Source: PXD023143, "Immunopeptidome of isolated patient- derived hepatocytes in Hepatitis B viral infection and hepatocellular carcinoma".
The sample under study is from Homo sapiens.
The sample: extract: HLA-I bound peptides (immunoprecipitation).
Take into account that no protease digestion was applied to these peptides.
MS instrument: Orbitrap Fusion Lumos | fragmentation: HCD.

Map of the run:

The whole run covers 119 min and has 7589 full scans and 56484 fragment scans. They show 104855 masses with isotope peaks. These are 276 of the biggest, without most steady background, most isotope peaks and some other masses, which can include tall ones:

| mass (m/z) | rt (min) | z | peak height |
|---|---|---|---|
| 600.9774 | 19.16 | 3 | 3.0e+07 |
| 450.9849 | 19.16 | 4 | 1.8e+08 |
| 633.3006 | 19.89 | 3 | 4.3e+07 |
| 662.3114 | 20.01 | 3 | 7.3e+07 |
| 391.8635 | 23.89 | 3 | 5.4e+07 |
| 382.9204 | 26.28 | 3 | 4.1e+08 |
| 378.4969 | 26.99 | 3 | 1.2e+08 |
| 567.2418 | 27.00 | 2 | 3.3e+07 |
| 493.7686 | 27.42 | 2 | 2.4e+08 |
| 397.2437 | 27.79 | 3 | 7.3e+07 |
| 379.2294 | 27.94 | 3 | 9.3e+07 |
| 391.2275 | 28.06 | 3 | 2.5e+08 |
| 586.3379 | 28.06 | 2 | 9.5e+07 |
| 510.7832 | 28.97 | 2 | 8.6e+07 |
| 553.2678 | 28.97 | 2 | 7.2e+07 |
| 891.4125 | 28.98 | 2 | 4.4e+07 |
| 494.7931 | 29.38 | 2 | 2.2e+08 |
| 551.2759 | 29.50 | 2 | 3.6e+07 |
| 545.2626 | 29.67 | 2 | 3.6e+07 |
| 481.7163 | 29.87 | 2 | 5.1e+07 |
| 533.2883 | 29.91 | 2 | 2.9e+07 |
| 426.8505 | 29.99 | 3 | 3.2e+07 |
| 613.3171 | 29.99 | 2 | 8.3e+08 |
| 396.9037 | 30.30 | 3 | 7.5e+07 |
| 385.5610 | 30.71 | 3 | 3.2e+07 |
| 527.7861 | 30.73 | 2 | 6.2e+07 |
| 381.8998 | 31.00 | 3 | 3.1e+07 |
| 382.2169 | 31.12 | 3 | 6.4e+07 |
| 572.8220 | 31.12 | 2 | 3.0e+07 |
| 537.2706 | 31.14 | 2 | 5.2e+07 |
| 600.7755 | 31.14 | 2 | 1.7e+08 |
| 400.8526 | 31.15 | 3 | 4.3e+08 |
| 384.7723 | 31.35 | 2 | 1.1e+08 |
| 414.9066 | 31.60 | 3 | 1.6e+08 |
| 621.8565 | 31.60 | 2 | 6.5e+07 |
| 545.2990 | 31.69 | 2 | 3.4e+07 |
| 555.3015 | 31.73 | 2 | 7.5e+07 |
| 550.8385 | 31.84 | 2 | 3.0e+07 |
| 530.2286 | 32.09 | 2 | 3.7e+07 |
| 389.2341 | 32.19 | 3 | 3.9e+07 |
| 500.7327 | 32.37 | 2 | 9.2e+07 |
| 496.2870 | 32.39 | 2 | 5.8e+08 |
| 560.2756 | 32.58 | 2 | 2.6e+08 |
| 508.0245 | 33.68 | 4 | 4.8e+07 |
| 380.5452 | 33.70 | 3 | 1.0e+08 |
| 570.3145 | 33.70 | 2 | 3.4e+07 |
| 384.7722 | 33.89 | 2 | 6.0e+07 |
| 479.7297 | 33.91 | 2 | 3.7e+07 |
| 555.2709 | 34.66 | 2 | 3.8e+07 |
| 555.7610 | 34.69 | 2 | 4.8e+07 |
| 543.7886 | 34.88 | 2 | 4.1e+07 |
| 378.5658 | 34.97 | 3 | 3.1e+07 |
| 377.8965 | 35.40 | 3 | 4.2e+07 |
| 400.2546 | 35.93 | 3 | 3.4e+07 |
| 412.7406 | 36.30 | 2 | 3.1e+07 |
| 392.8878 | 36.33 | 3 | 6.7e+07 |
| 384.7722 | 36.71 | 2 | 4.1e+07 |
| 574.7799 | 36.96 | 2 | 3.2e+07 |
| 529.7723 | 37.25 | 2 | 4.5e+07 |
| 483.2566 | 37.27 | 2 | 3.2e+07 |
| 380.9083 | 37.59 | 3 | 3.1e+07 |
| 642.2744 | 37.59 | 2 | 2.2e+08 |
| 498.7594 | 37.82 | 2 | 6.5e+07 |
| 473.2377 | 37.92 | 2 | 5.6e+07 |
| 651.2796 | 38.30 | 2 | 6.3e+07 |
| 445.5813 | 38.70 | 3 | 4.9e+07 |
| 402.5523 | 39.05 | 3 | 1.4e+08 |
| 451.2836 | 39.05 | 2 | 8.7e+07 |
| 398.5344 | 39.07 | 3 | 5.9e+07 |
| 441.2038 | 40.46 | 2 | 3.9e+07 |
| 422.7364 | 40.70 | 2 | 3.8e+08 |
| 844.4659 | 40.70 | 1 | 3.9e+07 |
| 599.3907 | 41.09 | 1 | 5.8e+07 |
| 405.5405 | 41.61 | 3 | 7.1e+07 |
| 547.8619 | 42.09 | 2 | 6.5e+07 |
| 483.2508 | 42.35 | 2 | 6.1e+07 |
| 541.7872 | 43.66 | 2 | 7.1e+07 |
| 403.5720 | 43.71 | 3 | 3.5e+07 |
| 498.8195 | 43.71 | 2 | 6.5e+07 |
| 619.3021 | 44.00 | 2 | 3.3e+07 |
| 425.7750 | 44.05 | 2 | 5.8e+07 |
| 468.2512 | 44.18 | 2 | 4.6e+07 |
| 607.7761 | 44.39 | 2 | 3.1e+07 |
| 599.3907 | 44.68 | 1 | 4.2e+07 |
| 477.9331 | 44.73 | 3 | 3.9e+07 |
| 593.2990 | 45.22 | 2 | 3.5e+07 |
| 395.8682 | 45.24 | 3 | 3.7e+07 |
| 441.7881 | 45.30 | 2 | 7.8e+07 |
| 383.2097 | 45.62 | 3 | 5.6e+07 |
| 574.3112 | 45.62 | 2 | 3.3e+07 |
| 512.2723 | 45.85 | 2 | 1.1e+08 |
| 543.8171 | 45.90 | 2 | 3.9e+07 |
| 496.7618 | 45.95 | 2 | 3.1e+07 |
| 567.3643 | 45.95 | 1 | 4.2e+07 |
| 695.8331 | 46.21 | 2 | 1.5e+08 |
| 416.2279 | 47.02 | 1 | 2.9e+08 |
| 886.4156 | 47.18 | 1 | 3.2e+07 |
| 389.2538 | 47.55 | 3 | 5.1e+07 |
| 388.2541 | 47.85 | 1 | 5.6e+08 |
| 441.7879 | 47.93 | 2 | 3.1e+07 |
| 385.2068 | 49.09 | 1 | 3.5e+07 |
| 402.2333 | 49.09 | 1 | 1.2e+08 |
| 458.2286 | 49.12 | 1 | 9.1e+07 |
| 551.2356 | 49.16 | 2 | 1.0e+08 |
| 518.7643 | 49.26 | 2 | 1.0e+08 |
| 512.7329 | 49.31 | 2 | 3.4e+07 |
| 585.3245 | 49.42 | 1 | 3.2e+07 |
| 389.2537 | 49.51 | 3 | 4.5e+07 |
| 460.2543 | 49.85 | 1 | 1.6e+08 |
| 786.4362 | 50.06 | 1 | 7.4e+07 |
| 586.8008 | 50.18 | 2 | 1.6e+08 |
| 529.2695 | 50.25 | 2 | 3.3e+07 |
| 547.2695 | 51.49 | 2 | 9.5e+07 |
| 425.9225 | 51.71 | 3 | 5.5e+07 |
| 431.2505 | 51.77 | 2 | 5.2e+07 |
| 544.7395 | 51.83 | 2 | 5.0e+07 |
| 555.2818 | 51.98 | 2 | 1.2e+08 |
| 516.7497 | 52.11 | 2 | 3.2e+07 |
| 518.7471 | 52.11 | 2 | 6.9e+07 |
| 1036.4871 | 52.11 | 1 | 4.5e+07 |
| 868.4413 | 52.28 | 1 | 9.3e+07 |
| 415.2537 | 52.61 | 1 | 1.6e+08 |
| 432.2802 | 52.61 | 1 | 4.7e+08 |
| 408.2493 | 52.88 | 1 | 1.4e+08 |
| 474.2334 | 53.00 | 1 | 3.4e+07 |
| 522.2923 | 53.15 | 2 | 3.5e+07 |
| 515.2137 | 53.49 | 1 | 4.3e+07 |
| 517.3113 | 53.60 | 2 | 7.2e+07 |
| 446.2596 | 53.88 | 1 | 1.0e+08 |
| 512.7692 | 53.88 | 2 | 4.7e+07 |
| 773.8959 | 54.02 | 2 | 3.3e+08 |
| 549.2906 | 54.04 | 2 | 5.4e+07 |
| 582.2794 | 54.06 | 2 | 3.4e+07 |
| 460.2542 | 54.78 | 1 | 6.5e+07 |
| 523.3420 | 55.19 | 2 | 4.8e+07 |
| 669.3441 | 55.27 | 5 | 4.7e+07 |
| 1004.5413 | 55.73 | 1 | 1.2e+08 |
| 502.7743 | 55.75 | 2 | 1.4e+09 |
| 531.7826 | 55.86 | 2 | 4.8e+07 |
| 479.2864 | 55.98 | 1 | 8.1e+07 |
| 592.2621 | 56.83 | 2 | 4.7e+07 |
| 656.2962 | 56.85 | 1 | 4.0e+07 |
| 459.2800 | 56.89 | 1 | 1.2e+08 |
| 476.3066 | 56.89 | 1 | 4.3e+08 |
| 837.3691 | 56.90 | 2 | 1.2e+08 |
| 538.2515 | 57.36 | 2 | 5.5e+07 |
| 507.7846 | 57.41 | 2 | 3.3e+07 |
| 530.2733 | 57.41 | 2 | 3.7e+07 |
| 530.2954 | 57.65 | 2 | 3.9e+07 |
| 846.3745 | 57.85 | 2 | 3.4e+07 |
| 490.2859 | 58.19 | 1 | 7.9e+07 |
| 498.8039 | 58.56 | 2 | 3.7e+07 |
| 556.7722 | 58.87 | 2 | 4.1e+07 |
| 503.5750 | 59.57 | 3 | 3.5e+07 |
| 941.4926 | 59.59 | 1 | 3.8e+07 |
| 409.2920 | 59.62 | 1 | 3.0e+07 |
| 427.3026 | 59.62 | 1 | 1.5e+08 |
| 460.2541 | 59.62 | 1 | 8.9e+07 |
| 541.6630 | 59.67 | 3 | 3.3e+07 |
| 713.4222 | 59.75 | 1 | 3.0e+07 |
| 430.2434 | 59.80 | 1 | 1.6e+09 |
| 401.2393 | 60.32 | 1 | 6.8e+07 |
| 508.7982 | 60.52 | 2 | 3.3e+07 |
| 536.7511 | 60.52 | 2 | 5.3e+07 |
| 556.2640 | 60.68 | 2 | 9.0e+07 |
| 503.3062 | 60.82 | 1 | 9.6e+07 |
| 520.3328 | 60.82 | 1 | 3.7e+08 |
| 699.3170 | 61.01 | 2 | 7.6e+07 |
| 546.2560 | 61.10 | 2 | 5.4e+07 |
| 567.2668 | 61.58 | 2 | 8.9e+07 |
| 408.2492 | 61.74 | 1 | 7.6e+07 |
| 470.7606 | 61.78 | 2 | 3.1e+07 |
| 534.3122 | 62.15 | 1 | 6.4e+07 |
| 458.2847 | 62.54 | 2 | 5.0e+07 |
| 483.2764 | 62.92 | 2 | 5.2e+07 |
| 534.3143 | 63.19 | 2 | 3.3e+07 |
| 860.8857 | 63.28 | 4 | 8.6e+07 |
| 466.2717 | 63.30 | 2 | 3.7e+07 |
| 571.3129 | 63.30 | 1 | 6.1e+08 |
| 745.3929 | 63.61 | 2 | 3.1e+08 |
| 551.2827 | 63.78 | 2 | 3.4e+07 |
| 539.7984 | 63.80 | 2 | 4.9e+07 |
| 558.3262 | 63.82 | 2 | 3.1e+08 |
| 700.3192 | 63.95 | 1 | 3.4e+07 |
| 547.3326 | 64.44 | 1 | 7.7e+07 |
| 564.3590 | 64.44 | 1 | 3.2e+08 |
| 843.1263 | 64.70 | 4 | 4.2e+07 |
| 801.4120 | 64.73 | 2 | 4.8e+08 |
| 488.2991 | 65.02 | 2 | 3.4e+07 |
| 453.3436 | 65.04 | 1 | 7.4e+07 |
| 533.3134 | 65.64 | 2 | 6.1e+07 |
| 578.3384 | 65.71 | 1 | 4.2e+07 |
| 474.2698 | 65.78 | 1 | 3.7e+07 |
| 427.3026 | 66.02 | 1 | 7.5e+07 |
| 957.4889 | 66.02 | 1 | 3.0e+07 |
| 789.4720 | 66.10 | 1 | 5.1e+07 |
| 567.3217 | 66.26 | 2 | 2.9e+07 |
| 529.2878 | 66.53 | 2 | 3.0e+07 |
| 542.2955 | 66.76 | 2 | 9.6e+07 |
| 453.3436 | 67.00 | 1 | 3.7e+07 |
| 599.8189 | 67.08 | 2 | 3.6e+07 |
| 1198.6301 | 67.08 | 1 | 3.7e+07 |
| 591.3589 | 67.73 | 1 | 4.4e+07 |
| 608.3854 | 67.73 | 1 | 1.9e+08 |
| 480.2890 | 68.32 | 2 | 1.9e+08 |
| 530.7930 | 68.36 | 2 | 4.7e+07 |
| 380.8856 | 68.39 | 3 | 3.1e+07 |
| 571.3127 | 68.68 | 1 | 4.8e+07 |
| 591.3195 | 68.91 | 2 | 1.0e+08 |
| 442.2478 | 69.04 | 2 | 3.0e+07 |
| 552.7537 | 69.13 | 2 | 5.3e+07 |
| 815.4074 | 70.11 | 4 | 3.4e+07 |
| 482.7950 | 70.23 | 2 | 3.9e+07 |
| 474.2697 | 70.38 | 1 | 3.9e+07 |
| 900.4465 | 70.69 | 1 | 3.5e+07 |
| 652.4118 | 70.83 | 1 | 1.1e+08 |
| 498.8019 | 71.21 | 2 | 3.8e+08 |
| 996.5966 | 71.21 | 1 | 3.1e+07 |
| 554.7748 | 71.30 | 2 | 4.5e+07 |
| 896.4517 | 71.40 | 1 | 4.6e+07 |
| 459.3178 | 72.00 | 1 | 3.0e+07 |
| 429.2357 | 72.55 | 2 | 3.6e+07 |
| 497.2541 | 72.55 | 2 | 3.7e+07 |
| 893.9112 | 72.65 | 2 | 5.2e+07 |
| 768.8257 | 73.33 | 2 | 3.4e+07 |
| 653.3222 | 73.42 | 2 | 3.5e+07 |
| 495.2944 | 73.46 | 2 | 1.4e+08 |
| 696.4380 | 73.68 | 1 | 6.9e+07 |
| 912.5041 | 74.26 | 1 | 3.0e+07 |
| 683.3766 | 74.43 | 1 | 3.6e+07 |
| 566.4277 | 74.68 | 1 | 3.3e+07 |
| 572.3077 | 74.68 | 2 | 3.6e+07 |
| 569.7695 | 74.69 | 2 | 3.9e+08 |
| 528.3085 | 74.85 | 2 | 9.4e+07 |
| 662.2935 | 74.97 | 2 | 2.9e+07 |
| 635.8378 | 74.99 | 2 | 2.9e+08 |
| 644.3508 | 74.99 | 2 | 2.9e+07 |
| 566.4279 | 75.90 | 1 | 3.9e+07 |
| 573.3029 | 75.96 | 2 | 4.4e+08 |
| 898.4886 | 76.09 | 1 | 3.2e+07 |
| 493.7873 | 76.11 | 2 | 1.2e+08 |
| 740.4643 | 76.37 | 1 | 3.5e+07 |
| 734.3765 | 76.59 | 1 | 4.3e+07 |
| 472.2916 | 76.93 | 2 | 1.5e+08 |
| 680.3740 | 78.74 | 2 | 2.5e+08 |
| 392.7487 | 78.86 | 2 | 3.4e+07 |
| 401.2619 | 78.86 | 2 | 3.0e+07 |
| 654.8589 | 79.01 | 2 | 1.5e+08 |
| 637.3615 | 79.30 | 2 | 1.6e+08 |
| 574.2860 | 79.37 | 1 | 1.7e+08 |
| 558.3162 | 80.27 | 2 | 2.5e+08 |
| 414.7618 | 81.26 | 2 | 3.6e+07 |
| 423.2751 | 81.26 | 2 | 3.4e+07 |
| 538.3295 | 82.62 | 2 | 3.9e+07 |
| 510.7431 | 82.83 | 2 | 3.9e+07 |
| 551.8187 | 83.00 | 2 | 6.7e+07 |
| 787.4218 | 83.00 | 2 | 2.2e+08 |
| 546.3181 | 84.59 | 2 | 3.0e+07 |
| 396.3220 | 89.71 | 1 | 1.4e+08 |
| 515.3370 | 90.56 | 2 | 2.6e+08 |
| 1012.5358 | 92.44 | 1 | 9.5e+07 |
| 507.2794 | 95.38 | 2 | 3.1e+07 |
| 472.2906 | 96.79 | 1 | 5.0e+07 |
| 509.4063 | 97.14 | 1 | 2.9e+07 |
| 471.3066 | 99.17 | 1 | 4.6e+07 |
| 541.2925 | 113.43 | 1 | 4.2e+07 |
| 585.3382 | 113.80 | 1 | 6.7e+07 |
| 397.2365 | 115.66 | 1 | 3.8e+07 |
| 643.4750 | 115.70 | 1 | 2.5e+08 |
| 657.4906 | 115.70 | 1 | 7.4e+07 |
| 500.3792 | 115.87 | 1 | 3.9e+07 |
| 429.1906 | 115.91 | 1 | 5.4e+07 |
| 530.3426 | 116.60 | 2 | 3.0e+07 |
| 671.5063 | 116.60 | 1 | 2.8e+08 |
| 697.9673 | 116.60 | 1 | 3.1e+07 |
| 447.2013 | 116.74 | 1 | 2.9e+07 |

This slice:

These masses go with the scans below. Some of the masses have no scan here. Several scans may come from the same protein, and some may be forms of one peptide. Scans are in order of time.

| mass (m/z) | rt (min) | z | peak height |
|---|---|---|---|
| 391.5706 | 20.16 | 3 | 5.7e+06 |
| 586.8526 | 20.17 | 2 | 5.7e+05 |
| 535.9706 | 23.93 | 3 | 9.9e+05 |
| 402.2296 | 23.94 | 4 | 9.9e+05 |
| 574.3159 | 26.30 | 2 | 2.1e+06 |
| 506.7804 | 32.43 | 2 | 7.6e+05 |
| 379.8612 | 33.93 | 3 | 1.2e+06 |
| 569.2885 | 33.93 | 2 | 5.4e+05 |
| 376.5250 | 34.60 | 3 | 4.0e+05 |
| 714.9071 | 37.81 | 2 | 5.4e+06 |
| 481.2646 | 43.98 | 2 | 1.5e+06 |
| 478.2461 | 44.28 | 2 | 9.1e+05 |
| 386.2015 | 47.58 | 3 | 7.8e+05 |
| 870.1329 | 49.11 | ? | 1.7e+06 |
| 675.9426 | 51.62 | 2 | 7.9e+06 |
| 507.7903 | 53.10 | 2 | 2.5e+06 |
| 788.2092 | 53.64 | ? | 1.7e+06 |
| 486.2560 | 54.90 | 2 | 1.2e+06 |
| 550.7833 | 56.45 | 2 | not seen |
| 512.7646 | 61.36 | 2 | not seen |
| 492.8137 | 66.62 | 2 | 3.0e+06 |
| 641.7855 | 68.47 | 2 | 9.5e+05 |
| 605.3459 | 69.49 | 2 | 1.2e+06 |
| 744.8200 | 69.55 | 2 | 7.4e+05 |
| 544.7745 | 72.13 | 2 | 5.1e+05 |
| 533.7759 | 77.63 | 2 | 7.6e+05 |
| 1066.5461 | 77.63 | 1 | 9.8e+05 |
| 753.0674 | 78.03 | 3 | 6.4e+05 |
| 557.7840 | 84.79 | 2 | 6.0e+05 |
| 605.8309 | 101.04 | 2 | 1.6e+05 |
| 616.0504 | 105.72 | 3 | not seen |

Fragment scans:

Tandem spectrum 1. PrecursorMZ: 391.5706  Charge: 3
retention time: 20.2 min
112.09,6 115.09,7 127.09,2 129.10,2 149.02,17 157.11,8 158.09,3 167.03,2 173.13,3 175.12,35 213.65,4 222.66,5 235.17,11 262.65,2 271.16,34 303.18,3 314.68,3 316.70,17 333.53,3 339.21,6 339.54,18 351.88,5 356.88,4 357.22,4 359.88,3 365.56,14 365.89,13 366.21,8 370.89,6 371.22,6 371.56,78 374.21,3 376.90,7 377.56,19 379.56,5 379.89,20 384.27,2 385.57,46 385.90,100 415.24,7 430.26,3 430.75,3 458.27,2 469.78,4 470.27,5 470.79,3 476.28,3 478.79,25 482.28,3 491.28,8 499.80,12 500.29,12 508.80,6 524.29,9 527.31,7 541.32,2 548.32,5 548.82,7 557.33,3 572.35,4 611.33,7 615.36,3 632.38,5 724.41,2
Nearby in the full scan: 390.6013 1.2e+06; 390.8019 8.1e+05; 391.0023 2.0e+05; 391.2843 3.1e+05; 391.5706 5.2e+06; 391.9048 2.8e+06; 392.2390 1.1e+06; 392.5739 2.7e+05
Proposed sequence: RLRDSITRR
How sure: very high
Source protein: Phosphoinositide 3-kinase adapter protein 1 (PIK3AP1, Q6ZUJ8)
Peak labels:
- 112.09: immonium R-NH3
- 127.09: b2-NH3++
- 157.11: y1-H2O
- 158.09: y1-NH3
- 175.12: y1
- 213.65: b3++
- 262.65: b4-NH3++
- 271.16: b4++
- 314.68: b5++
- 316.70: y5++
- 339.54: y8+++
- 371.22: b6++
- 374.21: y6++
- 385.57: precursor-H2O+++
- 385.90: precursor-NH3+++
- 415.24: y3-NH3
- 458.27: internal SITR
- 491.28: b8-NH3++
- 499.80: b8++
- 500.29: y8-NH3++
- 508.80: y8++
- 524.29: b4-NH3
- 541.32: b4
- 611.33: b5-NH3
- 615.36: y5-NH3
- 632.38: y5
- 724.41: b6-NH3

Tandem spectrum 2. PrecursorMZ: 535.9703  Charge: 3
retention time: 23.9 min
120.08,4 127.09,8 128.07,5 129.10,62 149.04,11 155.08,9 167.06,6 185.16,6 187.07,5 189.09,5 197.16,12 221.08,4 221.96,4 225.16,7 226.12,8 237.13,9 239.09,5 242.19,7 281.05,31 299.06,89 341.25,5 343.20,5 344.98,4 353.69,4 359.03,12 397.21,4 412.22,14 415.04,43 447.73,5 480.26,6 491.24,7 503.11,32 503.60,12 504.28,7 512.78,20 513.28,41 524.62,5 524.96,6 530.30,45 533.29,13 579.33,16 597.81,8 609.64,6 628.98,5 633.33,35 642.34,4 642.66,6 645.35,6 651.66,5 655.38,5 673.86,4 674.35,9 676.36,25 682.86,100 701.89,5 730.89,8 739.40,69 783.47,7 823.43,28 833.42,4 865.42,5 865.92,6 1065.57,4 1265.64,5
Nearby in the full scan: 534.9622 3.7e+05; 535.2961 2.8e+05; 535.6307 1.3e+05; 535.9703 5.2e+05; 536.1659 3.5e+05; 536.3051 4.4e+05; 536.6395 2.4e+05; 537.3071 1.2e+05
Proposed sequence: KLVAENKFGKKTGEG
How sure: very high
Source protein: Hydroxyacyl-coenzyme A dehydrogenase, mitochondrial (HADH, Q16836)
Peak labels:
- 120.08: immonium F
- 187.07: y2-H2O
- 225.16: b2-NH3
- 242.19: b2
- 341.25: b3
- 412.22: y8++
- 491.24: y5
- 530.30: precursor-NH3+++
- 533.29: y10++
- 597.81: y11++
- 633.33: y12++
- 655.38: b6
- 673.86: y13-H2O++
- 674.35: y13-NH3++
- 676.36: y7
- 682.86: y13++
- 730.89: y14-NH3++
- 739.40: y14++
- 783.47: b7
- 823.43: y8
- 1065.57: y10
- 1265.64: y12

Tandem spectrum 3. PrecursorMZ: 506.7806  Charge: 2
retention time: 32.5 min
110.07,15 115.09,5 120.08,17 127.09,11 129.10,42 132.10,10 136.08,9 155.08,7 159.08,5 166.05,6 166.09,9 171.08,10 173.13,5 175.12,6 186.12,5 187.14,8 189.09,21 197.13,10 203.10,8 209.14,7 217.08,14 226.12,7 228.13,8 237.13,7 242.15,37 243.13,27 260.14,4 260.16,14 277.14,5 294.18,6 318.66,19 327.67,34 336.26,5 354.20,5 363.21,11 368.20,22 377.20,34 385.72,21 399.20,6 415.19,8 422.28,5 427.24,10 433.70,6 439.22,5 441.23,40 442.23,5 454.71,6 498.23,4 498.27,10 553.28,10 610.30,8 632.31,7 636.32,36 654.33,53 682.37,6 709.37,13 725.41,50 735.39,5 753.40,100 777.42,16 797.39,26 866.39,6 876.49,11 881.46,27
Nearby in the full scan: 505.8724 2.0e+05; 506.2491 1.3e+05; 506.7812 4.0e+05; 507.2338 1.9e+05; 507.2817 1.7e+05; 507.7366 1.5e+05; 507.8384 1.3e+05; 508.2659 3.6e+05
Proposed sequence: HRSTATVQI
How sure: high
Source protein: Protein odr-4 homolog (ODR4, Q5SWX8)
Peak labels:
- 110.07: immonium H
- 132.10: y1
- 171.08: internal ST-H2O
- 189.09: internal ST
- 228.13: internal VQ
- 242.15: y2-H2O
- 243.13: y2-NH3
- 260.16: y2
- 277.14: b5++
- 318.66: b6-H2O++
- 327.67: b6++
- 368.20: b7-H2O++
- 377.20: b7++
- 441.23: b8++
- 498.27: precursor-NH3++
- 553.28: b5
- 636.32: b6-H2O
- 654.33: b6
- 725.41: a7
- 735.39: b7-H2O
- 753.40: b7
- 881.46: b8

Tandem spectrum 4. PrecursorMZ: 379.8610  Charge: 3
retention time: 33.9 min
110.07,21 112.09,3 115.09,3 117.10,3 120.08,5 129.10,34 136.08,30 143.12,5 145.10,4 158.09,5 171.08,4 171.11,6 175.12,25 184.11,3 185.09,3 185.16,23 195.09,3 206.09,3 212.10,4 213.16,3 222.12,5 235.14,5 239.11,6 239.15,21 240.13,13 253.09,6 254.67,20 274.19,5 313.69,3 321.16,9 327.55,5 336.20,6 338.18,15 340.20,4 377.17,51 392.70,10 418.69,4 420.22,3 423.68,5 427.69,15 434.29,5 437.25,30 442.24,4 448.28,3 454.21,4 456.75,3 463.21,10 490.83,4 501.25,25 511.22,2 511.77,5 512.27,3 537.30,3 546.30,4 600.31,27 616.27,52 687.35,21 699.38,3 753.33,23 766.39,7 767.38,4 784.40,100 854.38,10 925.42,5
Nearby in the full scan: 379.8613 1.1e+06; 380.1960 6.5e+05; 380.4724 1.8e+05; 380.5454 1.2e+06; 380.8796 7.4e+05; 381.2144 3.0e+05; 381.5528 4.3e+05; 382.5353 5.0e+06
Proposed sequence: LVATHDYYR
How sure: very high
Source protein: Pancreatic progenitor cell differentiation and proliferation factor (PPDPF, Q9H3Y8)
Peak labels:
- 110.07: immonium H
- 112.09: immonium R-NH3
- 136.08: immonium Y
- 143.12: internal VA-CO
- 158.09: y1-NH3
- 171.11: internal VA
- 175.12: y1
- 185.16: a2
- 213.16: b2
- 239.11: internal TH
- 253.09: internal HD
- 321.16: y2-NH3
- 338.18: y2
- 377.17: y5++
- 418.69: y6-H2O++
- 427.69: y6++
- 454.21: y7-H2O++
- 463.21: y7++
- 501.25: y3
- 616.27: y4
- 753.33: y5
- 854.38: y6
- 925.42: y7

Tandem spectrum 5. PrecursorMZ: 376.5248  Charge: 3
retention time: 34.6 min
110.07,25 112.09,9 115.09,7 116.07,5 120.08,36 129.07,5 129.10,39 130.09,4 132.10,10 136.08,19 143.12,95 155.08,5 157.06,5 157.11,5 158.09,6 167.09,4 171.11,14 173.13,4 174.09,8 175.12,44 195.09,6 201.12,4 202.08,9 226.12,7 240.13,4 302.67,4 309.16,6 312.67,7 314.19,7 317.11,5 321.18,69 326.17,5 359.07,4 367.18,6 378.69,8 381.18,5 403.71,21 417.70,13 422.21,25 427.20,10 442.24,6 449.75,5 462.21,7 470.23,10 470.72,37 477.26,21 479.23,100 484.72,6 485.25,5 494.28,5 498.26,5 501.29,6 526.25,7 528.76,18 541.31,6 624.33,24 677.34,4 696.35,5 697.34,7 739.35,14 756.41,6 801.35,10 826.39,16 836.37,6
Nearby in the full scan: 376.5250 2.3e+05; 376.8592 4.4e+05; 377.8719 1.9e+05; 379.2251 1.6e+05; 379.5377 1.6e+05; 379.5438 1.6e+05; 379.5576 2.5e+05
Proposed sequence: AVNSDFYRR
How sure: very high
Source protein: PIH1 domain-containing protein 1 (PIH1D1, Q9NWS0)
Peak labels:
- 112.09: immonium R-NH3
- 120.08: immonium F
- 136.08: immonium Y
- 143.12: a2
- 157.11: y1-H2O
- 158.09: y1-NH3
- 171.11: b2
- 174.09: internal NS-CO
- 175.12: y1
- 202.08: internal NS
- 312.67: y4-NH3++
- 314.19: y2-NH3
- 317.11: internal NSD
- 321.18: y4++
- 378.69: y5++
- 422.21: y6++
- 470.23: y7-H2O++
- 470.72: y7-NH3++
- 477.26: y3-NH3
- 479.23: y7++
- 494.28: y3
- 528.76: y8++
- 624.33: y4-NH3
- 739.35: y5-NH3
- 826.39: y6-NH3

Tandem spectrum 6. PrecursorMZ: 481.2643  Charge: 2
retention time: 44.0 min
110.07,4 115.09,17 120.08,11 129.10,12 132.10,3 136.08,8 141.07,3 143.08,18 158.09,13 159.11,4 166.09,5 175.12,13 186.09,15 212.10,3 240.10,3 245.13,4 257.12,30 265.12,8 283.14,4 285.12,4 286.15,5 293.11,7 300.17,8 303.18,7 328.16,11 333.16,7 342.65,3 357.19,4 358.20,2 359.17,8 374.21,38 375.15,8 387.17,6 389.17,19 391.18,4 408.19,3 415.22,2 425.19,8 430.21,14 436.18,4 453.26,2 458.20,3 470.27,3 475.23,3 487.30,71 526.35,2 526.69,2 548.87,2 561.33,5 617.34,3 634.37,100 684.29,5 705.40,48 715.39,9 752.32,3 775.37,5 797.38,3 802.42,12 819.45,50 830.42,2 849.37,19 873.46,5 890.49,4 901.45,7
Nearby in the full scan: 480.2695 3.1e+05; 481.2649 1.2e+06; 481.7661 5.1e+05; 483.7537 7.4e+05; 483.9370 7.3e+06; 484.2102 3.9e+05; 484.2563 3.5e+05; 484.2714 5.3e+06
Proposed sequence: AANAFLAQR
How sure: very high
Source protein: UDP-glucose 6-dehydrogenase (UGDH, O60701)
Peak labels:
- 115.09: a2
- 120.08: immonium F
- 143.08: b2
- 158.09: y1-NH3
- 175.12: y1
- 186.09: internal AN
- 240.10: b3-NH3
- 257.12: b3
- 286.15: y2-NH3
- 300.17: a4
- 303.18: y2
- 328.16: b4
- 333.16: internal NAF
- 357.19: y3-NH3
- 374.21: y3
- 458.20: b5-NH3
- 470.27: y4-NH3
- 475.23: b5
- 487.30: y4
- 617.34: y5-NH3
- 634.37: y5
- 705.40: y6
- 802.42: y7-NH3
- 819.45: y7
- 873.46: y8-NH3
- 890.49: y8

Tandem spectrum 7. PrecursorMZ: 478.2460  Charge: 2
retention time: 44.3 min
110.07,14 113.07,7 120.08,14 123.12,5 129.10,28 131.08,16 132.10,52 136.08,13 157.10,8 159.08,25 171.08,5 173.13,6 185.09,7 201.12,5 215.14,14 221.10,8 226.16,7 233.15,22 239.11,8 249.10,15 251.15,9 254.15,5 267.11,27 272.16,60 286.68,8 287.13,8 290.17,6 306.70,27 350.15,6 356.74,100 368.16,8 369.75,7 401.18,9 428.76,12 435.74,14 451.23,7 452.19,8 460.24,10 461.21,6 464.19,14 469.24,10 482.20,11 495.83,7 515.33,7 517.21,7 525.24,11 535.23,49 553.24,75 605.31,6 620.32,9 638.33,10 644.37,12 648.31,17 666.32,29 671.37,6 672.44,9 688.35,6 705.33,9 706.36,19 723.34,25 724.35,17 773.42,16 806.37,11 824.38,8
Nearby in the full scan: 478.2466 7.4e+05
Proposed sequence: EHTNAIGTL
How sure: very high
Source protein: Acyl-coenzyme A thioesterase 13 (ACOT13, Q9NPJ3)
Peak labels:
- 110.07: immonium H
- 131.08: internal GT-CO
- 132.10: y1
- 159.08: internal GT
- 215.14: y2-H2O
- 233.15: y2
- 239.11: a2
- 249.10: b2-H2O
- 267.11: b2
- 272.16: y3-H2O
- 287.13: internal TNA
- 290.17: y3
- 350.15: b3-H2O
- 368.16: b3
- 464.19: b4-H2O
- 469.24: precursor-H2O++
- 482.20: b4
- 525.24: a5
- 535.23: b5-H2O
- 553.24: b5
- 638.33: a6
- 648.31: b6-H2O
- 666.32: b6
- 671.37: y7-H2O
- 705.33: b7-H2O
- 723.34: b7
- 806.37: b8-H2O

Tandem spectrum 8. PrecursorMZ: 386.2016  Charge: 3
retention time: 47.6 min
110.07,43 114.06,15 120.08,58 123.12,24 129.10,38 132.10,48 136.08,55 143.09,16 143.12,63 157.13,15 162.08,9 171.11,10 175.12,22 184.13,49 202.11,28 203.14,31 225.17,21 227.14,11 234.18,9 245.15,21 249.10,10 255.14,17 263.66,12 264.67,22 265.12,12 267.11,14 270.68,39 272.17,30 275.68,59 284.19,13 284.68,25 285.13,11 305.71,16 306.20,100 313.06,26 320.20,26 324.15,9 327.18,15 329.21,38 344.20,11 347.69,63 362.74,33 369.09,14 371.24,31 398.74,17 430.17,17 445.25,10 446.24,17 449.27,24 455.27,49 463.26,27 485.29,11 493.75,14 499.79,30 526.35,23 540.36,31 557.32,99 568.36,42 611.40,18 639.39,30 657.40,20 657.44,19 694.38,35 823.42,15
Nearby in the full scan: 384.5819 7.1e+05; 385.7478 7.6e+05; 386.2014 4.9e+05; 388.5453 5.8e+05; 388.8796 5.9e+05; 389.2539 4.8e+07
Proposed sequence: AVYEHWVPR
How sure: very high
Source protein: UDP-glucose 6-dehydrogenase (UGDH, O60701)
Peak labels:
- 110.07: immonium H
- 136.08: immonium Y
- 143.12: a2
- 171.11: b2
- 175.12: y1
- 255.14: y2-NH3
- 272.17: y2
- 347.69: y5++
- 371.24: y3
- 430.17: internal YEH
- 493.75: y7++
- 557.32: y4
- 694.38: y5
- 823.42: y6

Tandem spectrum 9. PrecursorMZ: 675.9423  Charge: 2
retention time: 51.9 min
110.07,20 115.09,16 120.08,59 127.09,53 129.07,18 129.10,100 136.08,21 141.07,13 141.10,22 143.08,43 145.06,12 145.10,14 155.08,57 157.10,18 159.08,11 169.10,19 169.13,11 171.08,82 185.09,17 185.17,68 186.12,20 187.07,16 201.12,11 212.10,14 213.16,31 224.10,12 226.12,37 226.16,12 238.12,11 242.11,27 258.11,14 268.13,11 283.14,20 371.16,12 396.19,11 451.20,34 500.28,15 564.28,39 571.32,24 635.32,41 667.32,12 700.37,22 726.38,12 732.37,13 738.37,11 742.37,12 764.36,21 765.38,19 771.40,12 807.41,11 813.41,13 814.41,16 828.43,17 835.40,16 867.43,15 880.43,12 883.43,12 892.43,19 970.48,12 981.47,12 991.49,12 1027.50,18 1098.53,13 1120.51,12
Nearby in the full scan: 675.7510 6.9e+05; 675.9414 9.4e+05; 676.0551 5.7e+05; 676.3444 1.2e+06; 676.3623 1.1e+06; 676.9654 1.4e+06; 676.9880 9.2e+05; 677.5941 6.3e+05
Proposed sequence: none found

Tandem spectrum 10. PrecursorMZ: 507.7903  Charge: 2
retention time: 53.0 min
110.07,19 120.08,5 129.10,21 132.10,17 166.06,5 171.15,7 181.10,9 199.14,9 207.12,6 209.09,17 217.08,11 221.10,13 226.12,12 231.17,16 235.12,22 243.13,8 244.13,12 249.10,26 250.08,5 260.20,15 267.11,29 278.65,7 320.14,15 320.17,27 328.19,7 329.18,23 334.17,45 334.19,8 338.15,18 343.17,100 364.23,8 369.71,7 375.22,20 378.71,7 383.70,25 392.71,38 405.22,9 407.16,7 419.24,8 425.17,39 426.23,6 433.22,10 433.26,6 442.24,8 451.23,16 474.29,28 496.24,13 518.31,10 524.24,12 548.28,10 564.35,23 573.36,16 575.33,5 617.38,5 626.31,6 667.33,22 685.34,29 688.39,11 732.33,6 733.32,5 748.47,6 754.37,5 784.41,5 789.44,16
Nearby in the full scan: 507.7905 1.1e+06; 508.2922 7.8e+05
Proposed sequence: EHAIPHVVL
How sure: very high
Source protein: Oxidative stress-induced growth inhibitor 1 (OSGIN1, Q9UJX0)
Peak labels:
- 110.07: immonium H
- 132.10: y1
- 171.15: internal VV-CO
- 199.14: internal VV
- 207.12: internal PH-CO
- 226.12: b4++
- 231.17: y2
- 235.12: internal PH
- 249.10: b2-H2O
- 267.11: b2
- 320.14: b3-H2O
- 334.17: b6-H2O++
- 334.19: internal PHV
- 338.15: b3
- 343.17: b6++
- 383.70: b7-H2O++
- 392.71: b7++
- 419.24: internal HAIP
- 433.22: b4-H2O
- 433.26: internal PHVV
- 442.24: b8++
- 451.23: b4
- 548.28: b5
- 564.35: y5
- 667.33: b6-H2O
- 685.34: b6
- 748.47: y7
- 784.41: b7

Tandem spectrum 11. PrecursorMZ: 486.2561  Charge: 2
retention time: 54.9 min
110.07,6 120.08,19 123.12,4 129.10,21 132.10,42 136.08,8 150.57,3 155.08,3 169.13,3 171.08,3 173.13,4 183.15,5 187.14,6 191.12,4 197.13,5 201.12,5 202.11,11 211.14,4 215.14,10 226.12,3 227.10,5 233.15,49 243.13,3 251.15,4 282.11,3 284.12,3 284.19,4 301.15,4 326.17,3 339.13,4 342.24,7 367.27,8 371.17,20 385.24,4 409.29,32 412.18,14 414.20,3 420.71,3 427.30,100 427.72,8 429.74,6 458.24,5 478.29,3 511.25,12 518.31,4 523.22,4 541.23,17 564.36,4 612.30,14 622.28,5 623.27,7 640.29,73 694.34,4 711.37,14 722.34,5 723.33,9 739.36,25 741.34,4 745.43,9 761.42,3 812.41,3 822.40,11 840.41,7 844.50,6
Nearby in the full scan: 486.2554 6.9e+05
Proposed sequence: VPEGQEVTL
How sure: high
Other candidates: PGDQIEVTL, very low
More than one sequence is compatible with the scan.
Source protein: Cadherin-related family member 5 (CDHR5, Q9HBB8)
Peak labels for the leading candidate:
- 132.10: y1
- 169.13: a2
- 197.13: b2
- 215.14: y2-H2O
- 233.15: y2
- 284.12: internal PEG
- 326.17: b3
- 412.18: internal PEGQ
- 414.20: internal GQEV
- 511.25: b5
- 541.23: internal PEGQE
- 612.30: a6
- 622.28: b6-H2O
- 623.27: b6-NH3
- 640.29: b6
- 711.37: a7
- 739.36: b7
- 812.41: a8
- 822.40: b8-H2O
- 840.41: b8

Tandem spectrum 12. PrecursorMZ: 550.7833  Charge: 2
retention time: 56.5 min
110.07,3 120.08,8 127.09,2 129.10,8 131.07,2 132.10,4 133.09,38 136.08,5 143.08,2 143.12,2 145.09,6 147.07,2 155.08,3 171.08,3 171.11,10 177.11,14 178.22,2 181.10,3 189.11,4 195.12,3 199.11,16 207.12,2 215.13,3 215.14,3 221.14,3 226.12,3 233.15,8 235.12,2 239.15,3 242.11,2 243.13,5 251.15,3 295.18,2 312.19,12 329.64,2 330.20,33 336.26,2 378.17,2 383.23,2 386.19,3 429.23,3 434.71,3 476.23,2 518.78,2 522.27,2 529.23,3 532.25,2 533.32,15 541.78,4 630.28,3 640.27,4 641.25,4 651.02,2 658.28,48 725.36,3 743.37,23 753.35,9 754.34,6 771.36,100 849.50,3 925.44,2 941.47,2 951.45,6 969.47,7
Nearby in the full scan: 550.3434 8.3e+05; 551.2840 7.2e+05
Proposed sequence: QRDEELPTL
How sure: very high
Source protein: Phosphoinositide 3-kinase adapter protein 1 (PIK3AP1, Q6ZUJ8)
Peak labels:
- 132.10: y1
- 171.11: internal PT-CO
- 181.10: internal PT-H2O
- 199.11: internal PT
- 215.14: y2-H2O
- 233.15: y2
- 243.13: internal EL
- 312.19: y3-H2O
- 329.64: b5++
- 330.20: y3
- 386.19: b6++
- 434.71: b7++
- 476.23: b8-H2O++
- 529.23: b4
- 541.78: precursor-H2O++
- 630.28: a5
- 640.27: b5-H2O
- 641.25: b5-NH3
- 658.28: b5
- 743.37: a6
- 753.35: b6-H2O
- 754.34: b6-NH3
- 771.36: b6
- 941.47: a8
- 951.45: b8-H2O
- 969.47: b8

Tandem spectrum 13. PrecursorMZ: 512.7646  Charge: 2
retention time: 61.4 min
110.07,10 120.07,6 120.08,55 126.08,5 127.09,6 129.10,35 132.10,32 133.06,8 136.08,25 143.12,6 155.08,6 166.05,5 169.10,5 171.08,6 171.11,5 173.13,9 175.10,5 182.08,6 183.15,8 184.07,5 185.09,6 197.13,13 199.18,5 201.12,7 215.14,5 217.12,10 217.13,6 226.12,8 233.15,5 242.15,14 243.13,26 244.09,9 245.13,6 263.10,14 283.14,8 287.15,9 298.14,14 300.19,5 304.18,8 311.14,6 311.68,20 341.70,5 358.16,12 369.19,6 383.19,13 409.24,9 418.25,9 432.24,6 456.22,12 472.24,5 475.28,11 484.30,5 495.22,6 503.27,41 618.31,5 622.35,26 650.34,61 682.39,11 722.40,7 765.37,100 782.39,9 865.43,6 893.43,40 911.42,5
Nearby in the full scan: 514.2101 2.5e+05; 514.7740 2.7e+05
Proposed sequence: FRAGAFDQL
How sure: high
Source protein: Signal recognition particle subunit SRP54 (SRP54, P61011)
Peak labels:
- 120.08: immonium F
- 132.10: y1
- 242.15: y2-H2O
- 243.13: y2-NH3
- 244.09: internal DQ
- 263.10: internal FD
- 287.15: b2-NH3
- 304.18: b2
- 358.16: y3-NH3
- 383.19: b7++
- 432.24: b4
- 475.28: a5
- 503.27: b5
- 622.35: a6
- 650.34: b6
- 765.37: b7
- 865.43: a8
- 893.43: b8

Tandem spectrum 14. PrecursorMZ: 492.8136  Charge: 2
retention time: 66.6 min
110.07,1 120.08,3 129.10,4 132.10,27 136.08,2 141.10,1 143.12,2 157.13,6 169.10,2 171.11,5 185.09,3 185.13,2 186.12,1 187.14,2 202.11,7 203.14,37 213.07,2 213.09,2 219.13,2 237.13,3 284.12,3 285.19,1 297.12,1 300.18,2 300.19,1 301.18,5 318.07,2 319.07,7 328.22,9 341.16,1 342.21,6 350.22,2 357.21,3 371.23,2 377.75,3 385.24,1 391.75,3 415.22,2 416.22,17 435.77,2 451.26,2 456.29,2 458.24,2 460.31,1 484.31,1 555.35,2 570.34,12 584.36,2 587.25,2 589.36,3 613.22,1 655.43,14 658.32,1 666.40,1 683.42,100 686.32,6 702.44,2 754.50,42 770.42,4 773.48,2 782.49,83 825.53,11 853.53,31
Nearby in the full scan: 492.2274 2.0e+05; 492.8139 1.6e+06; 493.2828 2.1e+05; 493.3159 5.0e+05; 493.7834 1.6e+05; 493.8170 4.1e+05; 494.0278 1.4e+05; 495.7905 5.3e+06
Proposed sequence: TRVVGGLVAL
How sure: very high
Source protein: Coagulation factor XII (F12, P00748)
Peak labels:
- 132.10: y1
- 143.12: internal GL-CO
- 171.11: internal GL
- 185.13: y2-H2O
- 203.14: y2
- 342.21: b7++
- 391.75: b8++
- 456.29: b4
- 570.34: b6
- 655.43: a7
- 666.40: b7-NH3
- 683.42: b7
- 754.50: a8
- 782.49: b8
- 825.53: a9
- 853.53: b9

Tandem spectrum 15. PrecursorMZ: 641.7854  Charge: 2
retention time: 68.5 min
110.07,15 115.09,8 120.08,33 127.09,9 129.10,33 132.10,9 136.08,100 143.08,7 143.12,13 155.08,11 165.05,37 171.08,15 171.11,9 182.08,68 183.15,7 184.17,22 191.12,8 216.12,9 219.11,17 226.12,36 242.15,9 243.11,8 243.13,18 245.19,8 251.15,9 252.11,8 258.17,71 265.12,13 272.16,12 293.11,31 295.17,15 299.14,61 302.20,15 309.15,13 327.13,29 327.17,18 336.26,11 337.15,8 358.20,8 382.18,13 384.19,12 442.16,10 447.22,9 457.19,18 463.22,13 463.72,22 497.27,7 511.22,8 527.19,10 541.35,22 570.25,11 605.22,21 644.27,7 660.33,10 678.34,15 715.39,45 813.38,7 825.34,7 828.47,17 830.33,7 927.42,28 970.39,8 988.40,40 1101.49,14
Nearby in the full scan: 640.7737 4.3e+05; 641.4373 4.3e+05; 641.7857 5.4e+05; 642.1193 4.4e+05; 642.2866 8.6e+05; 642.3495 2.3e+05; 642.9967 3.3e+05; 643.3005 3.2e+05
Proposed sequence: YYYDPQTGLY
How sure: high
Source protein: RNA-binding protein 10 (RBM10, P98175)
Peak labels:
- 136.08: immonium Y
- 182.08: y1
- 272.16: internal TGL
- 295.17: y2
- 299.14: a2
- 309.15: internal PQT-H2O
- 327.13: b2
- 327.17: internal PQT
- 384.19: internal PQTG
- 442.16: internal YYD
- 497.27: internal PQTGL
- 605.22: b4
- 660.33: y6-H2O
- 678.34: y6
- 830.33: b6
- 970.39: b8-H2O
- 988.40: b8
- 1101.49: b9

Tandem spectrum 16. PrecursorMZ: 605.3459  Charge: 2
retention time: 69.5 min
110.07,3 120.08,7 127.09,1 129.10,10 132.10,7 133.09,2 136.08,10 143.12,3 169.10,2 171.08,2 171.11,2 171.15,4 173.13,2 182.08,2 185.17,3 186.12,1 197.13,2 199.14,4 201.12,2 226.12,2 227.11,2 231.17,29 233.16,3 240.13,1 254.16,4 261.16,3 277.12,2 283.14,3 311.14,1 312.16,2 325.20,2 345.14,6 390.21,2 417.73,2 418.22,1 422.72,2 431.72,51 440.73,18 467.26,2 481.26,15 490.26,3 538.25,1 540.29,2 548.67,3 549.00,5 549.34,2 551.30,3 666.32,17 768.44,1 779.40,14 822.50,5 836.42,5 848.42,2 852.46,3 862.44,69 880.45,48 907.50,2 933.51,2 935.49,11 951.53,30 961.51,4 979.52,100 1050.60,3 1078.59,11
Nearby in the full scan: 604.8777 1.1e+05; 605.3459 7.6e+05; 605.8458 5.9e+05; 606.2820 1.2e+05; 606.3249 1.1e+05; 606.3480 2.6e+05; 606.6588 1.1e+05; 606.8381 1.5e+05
Proposed sequence: RPAPEDLTVVL
How sure: very high
Source protein: Coagulation factor XII (F12, P00748)
Peak labels:
- 132.10: y1
- 169.10: internal PA
- 171.15: internal VV-CO
- 173.13: internal TV-CO
- 199.14: internal VV
- 201.12: internal TV
- 231.17: y2
- 254.16: b2
- 325.20: b3
- 390.21: b7++
- 431.72: b8-H2O++
- 440.73: b8++
- 481.26: b9-H2O++
- 490.26: b9++
- 551.30: b5
- 666.32: b6
- 779.40: b7
- 852.46: a8
- 862.44: b8-H2O
- 880.45: b8
- 951.53: a9
- 961.51: b9-H2O
- 979.52: b9
- 1050.60: a10
- 1078.59: b10

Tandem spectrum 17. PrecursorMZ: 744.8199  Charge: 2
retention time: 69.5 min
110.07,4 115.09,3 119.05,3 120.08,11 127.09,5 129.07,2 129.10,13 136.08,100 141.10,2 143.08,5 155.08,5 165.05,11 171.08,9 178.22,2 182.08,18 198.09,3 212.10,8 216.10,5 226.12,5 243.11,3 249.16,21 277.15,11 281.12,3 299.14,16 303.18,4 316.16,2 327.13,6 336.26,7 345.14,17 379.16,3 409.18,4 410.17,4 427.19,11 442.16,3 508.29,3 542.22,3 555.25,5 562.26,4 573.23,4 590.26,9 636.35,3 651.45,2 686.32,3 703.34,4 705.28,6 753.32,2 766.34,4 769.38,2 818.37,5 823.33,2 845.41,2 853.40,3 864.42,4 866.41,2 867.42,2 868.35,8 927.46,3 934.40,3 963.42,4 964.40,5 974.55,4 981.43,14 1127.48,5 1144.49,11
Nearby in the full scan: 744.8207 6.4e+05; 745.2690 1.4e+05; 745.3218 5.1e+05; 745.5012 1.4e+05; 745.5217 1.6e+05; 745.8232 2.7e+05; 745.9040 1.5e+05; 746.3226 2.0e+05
Proposed sequence: LYYDPNSQYYY
How sure: very high
Source protein: RNA-binding protein 10 (RBM10, P98175) (or a close relative)
Peak labels:
- 136.08: immonium Y
- 182.08: y1
- 198.09: internal SQ-H2O
- 212.10: internal PN
- 216.10: internal SQ
- 249.16: a2
- 277.15: b2
- 327.13: y2-H2O
- 345.14: y2
- 379.16: internal SQY
- 427.19: internal PNSQ
- 442.16: internal YYD
- 542.22: internal SQYY
- 555.25: b4
- 590.26: internal PNSQY
- 753.32: internal PNSQYY
- 766.34: b6
- 934.40: y7
- 963.42: b8-H2O
- 964.40: b8-NH3
- 981.43: b8
- 1127.48: b9-NH3
- 1144.49: b9

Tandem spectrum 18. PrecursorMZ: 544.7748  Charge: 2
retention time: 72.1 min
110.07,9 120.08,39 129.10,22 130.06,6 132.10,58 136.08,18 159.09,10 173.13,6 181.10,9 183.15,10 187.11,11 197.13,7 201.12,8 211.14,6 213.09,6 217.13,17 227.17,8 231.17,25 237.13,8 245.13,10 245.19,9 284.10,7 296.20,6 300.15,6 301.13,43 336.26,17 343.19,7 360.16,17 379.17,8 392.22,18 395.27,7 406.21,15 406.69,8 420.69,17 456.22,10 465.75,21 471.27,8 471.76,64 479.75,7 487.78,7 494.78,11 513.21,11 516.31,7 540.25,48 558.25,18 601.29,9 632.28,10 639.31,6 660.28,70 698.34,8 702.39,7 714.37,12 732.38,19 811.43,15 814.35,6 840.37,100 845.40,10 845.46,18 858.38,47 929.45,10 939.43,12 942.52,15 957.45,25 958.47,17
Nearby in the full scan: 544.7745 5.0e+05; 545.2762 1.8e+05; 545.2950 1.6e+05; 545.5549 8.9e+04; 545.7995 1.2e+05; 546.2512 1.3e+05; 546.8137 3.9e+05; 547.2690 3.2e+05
Proposed sequence: YHPDFPTVL
How sure: very high
Source protein: Structural maintenance of chromosomes protein 6 (SMC6, Q96SB8)
Peak labels:
- 110.07: immonium H
- 120.08: immonium F
- 132.10: y1
- 136.08: immonium Y
- 173.13: internal TV-CO
- 201.12: internal TV
- 213.09: internal PD
- 217.13: internal FP-CO
- 231.17: y2
- 245.13: internal FP
- 301.13: b2
- 360.16: internal PDF
- 379.17: b6++
- 420.69: b7-H2O++
- 513.21: b4
- 558.25: internal PDFPT
- 632.28: a5
- 660.28: b5
- 840.37: b7-H2O
- 858.38: b7
- 929.45: a8
- 939.43: b8-H2O
- 957.45: b8

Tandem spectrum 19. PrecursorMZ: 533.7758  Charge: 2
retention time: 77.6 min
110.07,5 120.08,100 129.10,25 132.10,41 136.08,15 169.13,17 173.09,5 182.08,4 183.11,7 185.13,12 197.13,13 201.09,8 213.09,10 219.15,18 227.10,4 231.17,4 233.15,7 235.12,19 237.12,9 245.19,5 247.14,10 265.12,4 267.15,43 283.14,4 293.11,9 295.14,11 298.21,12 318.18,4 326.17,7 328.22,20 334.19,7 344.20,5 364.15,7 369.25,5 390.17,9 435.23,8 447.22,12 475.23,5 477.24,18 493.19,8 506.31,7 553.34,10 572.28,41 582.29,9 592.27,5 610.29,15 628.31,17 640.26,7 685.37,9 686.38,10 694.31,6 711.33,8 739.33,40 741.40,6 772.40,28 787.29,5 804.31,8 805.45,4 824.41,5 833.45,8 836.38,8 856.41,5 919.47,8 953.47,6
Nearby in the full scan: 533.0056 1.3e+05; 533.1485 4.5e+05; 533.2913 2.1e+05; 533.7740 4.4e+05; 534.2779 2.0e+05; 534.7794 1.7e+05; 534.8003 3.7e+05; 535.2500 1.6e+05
Proposed sequence: FVAEYEPVL
How sure: very high
Source protein: Prosaposin (PSAP, P07602)
Peak labels:
- 120.08: immonium F
- 132.10: y1
- 136.08: immonium Y
- 219.15: a2
- 231.17: y2
- 247.14: b2
- 318.18: b3
- 326.17: internal EPV
- 328.22: y3
- 364.15: internal AEY
- 390.17: internal YEP
- 447.22: b4
- 493.19: internal AEYE
- 582.29: a5
- 610.29: b5
- 711.33: a6
- 739.33: b6
- 836.38: b7
- 919.47: y8

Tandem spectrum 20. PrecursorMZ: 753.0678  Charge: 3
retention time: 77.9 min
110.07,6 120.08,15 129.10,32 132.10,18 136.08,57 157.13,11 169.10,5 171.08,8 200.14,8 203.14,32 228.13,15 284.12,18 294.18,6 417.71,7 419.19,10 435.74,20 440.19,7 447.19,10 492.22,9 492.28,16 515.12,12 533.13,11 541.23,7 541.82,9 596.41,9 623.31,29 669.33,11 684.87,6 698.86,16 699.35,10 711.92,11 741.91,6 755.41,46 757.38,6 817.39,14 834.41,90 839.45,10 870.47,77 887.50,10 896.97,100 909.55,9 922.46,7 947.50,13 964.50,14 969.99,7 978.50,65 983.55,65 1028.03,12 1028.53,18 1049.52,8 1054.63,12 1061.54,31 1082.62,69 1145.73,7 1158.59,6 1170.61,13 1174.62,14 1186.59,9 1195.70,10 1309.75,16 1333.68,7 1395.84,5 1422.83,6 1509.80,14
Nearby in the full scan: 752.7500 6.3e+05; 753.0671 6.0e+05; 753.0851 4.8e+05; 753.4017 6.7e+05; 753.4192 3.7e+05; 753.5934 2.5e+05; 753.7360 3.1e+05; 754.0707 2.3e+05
Proposed sequence: not identified

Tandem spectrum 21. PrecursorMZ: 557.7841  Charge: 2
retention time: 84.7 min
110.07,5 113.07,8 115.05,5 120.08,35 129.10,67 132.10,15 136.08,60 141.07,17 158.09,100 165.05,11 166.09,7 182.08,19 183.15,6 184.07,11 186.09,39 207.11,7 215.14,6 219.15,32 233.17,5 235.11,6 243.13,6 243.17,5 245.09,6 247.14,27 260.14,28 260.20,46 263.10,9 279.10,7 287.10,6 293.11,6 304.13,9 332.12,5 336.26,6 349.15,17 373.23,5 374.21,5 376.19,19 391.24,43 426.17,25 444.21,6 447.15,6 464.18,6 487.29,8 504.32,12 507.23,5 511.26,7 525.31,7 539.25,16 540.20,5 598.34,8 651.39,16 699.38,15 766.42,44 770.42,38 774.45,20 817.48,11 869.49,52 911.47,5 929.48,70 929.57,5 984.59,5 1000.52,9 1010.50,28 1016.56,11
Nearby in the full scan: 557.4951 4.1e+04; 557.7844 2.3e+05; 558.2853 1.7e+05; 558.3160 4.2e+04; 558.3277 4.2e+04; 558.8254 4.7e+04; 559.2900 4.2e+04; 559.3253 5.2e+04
Proposed sequence: NAYDFIMKL
How sure: very high
Source protein: ATP-dependent translocase ABCB1 (ABCB1, P08183)
Peak labels:
- 120.08: immonium F
- 132.10: y1
- 136.08: immonium Y
- 158.09: a2
- 186.09: b2
- 207.11: internal AY-CO
- 235.11: internal AY
- 243.17: y2-NH3
- 260.14: internal MK
- 260.20: y2
- 263.10: internal DF
- 279.10: internal YD
- 332.12: b3-NH3
- 349.15: b3
- 373.23: y3-H2O
- 374.21: y3-NH3
- 376.19: internal DFI
- 391.24: y3
- 426.17: internal YDF
- 447.15: b4-NH3
- 464.18: b4
- 487.29: y4-NH3
- 504.32: y4
- 507.23: internal DFIM
- 539.25: internal YDFI
- 651.39: y5
- 766.42: y6
- 911.47: y7-H2O
- 929.48: y7
- 1000.52: y8
Apparently also in the isolation window: VFVATFLRY [z=2] - y1 182.08, b2 247.14, y4 598.34, y5 699.38, y6 770.42, y7 869.49, y8 1016.56

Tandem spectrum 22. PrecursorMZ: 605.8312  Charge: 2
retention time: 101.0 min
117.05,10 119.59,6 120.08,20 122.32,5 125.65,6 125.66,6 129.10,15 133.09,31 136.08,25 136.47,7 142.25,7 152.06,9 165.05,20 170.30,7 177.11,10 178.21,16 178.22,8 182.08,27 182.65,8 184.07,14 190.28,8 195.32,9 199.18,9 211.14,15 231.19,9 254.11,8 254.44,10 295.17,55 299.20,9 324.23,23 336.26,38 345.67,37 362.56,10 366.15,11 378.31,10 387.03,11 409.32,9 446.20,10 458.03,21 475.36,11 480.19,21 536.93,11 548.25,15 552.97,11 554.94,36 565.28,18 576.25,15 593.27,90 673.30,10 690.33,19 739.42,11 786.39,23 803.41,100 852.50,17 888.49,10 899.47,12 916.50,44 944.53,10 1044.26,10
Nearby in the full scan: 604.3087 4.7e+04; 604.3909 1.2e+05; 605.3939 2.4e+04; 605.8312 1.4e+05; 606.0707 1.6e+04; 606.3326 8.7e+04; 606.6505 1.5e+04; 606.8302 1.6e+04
Proposed sequence: FM[Oxidation]ANIPLLLY
How sure: very high
Source protein: Prosaposin (PSAP, P07602)
Peak labels:
- 120.08: immonium F
- 136.08: immonium Y
- 182.08: y1
- 211.14: internal IP
- 295.17: y2
- 324.23: internal IPL
- 366.15: b3
- 446.20: internal M[Oxidation]ANI
- 480.19: b4
- 565.28: a5
- 576.25: b5-NH3
- 593.27: b5
- 673.30: b6-NH3
- 690.33: b6
- 739.42: b7-CH4SO
- 786.39: b7-NH3
- 803.41: b7
- 852.50: b8-CH4SO
- 899.47: b8-NH3
- 916.50: b8

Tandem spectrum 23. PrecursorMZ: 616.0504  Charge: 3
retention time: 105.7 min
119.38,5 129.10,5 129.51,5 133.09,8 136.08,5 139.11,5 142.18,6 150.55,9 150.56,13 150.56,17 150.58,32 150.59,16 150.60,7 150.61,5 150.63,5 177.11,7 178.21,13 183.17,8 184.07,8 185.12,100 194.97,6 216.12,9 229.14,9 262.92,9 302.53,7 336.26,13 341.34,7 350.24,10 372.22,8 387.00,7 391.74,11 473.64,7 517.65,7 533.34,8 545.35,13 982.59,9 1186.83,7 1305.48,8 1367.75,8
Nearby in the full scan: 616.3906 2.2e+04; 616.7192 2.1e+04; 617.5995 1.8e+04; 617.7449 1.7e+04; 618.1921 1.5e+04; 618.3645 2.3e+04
Proposed sequence: none found

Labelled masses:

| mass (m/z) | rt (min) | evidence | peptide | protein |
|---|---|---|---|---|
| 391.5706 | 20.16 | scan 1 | RLRDSITRR | PIK3AP1 |
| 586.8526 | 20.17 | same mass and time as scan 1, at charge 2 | RLRDSITRR | PIK3AP1 |
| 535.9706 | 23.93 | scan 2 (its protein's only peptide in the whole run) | KLVAENKFGKKTGEG | HADH (rests on one peptide) |
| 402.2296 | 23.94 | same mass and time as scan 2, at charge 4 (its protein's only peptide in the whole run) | KLVAENKFGKKTGEG | HADH (rests on one peptide) |
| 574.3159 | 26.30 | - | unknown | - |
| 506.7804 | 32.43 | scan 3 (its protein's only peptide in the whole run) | HRSTATVQI | ODR4 (rests on one peptide) |
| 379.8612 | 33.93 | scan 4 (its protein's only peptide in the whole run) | LVATHDYYR | PPDPF (rests on one peptide) |
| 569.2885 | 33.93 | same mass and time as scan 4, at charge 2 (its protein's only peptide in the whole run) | LVATHDYYR | PPDPF (rests on one peptide) |
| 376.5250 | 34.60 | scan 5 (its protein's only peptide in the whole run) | AVNSDFYRR | PIH1D1 (rests on one peptide) |
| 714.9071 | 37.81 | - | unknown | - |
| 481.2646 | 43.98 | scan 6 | AANAFLAQR | UGDH |
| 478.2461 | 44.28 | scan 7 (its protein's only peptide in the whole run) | EHTNAIGTL | ACOT13 (rests on one peptide) |
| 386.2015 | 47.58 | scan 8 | AVYEHWVPR | UGDH |
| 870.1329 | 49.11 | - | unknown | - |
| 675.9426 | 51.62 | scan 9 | unknown | - |
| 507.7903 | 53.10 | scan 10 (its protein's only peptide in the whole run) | EHAIPHVVL | OSGIN1 (rests on one peptide) |
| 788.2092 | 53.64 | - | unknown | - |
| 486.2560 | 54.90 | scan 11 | VPEGQEVTL | CDHR5 |
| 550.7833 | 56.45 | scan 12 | QRDEELPTL | PIK3AP1 |
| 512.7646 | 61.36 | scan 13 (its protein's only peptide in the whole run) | FRAGAFDQL | SRP54 (rests on one peptide) |
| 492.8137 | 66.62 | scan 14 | TRVVGGLVAL | F12 |
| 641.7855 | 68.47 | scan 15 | YYYDPQTGLY | RBM10 |
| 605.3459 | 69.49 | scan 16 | RPAPEDLTVVL | F12 |
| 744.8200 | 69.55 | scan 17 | LYYDPNSQYYY | RBM10 (or a close relative) |
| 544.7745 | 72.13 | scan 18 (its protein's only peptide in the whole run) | YHPDFPTVL | SMC6 (rests on one peptide) |
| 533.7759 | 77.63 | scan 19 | FVAEYEPVL | PSAP |
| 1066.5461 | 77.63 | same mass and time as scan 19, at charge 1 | FVAEYEPVL | PSAP |
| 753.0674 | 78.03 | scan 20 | unknown | - |
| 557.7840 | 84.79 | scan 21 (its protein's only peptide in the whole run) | NAYDFIMKL | ABCB1 (rests on one peptide) |
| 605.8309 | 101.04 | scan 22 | FM[Oxidation]ANIPLLLY | PSAP |
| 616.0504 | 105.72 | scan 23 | unknown | - |

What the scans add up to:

- Scans 1 and 12: 2 peptides of Phosphoinositide 3-kinase adapter protein 1 (PIK3AP1, Q6ZUJ8). These scans cover residues 331-339 and 652-660 of its 805 residues.
- Scans 6 and 8: 2 peptides of UDP-glucose 6-dehydrogenase (UGDH, O60701). These scans cover residues 197-205 and 222-230 of its 494 residues.
- Scans 14 and 16: 2 peptides of Coagulation factor XII (F12, P00748). These scans cover residues 371-380 and 417-427 of its 615 residues.
- Scans 15 and 17: 2 peptides of RNA-binding protein 10 (RBM10, P98175). These scans cover residues 580-598 of its 930 residues. 1 of the peptides could also come from a close relative.
- Scans 19 and 22: 2 peptides of Prosaposin (PSAP, P07602). These scans cover residues 171-180 and 454-462 of its 524 residues.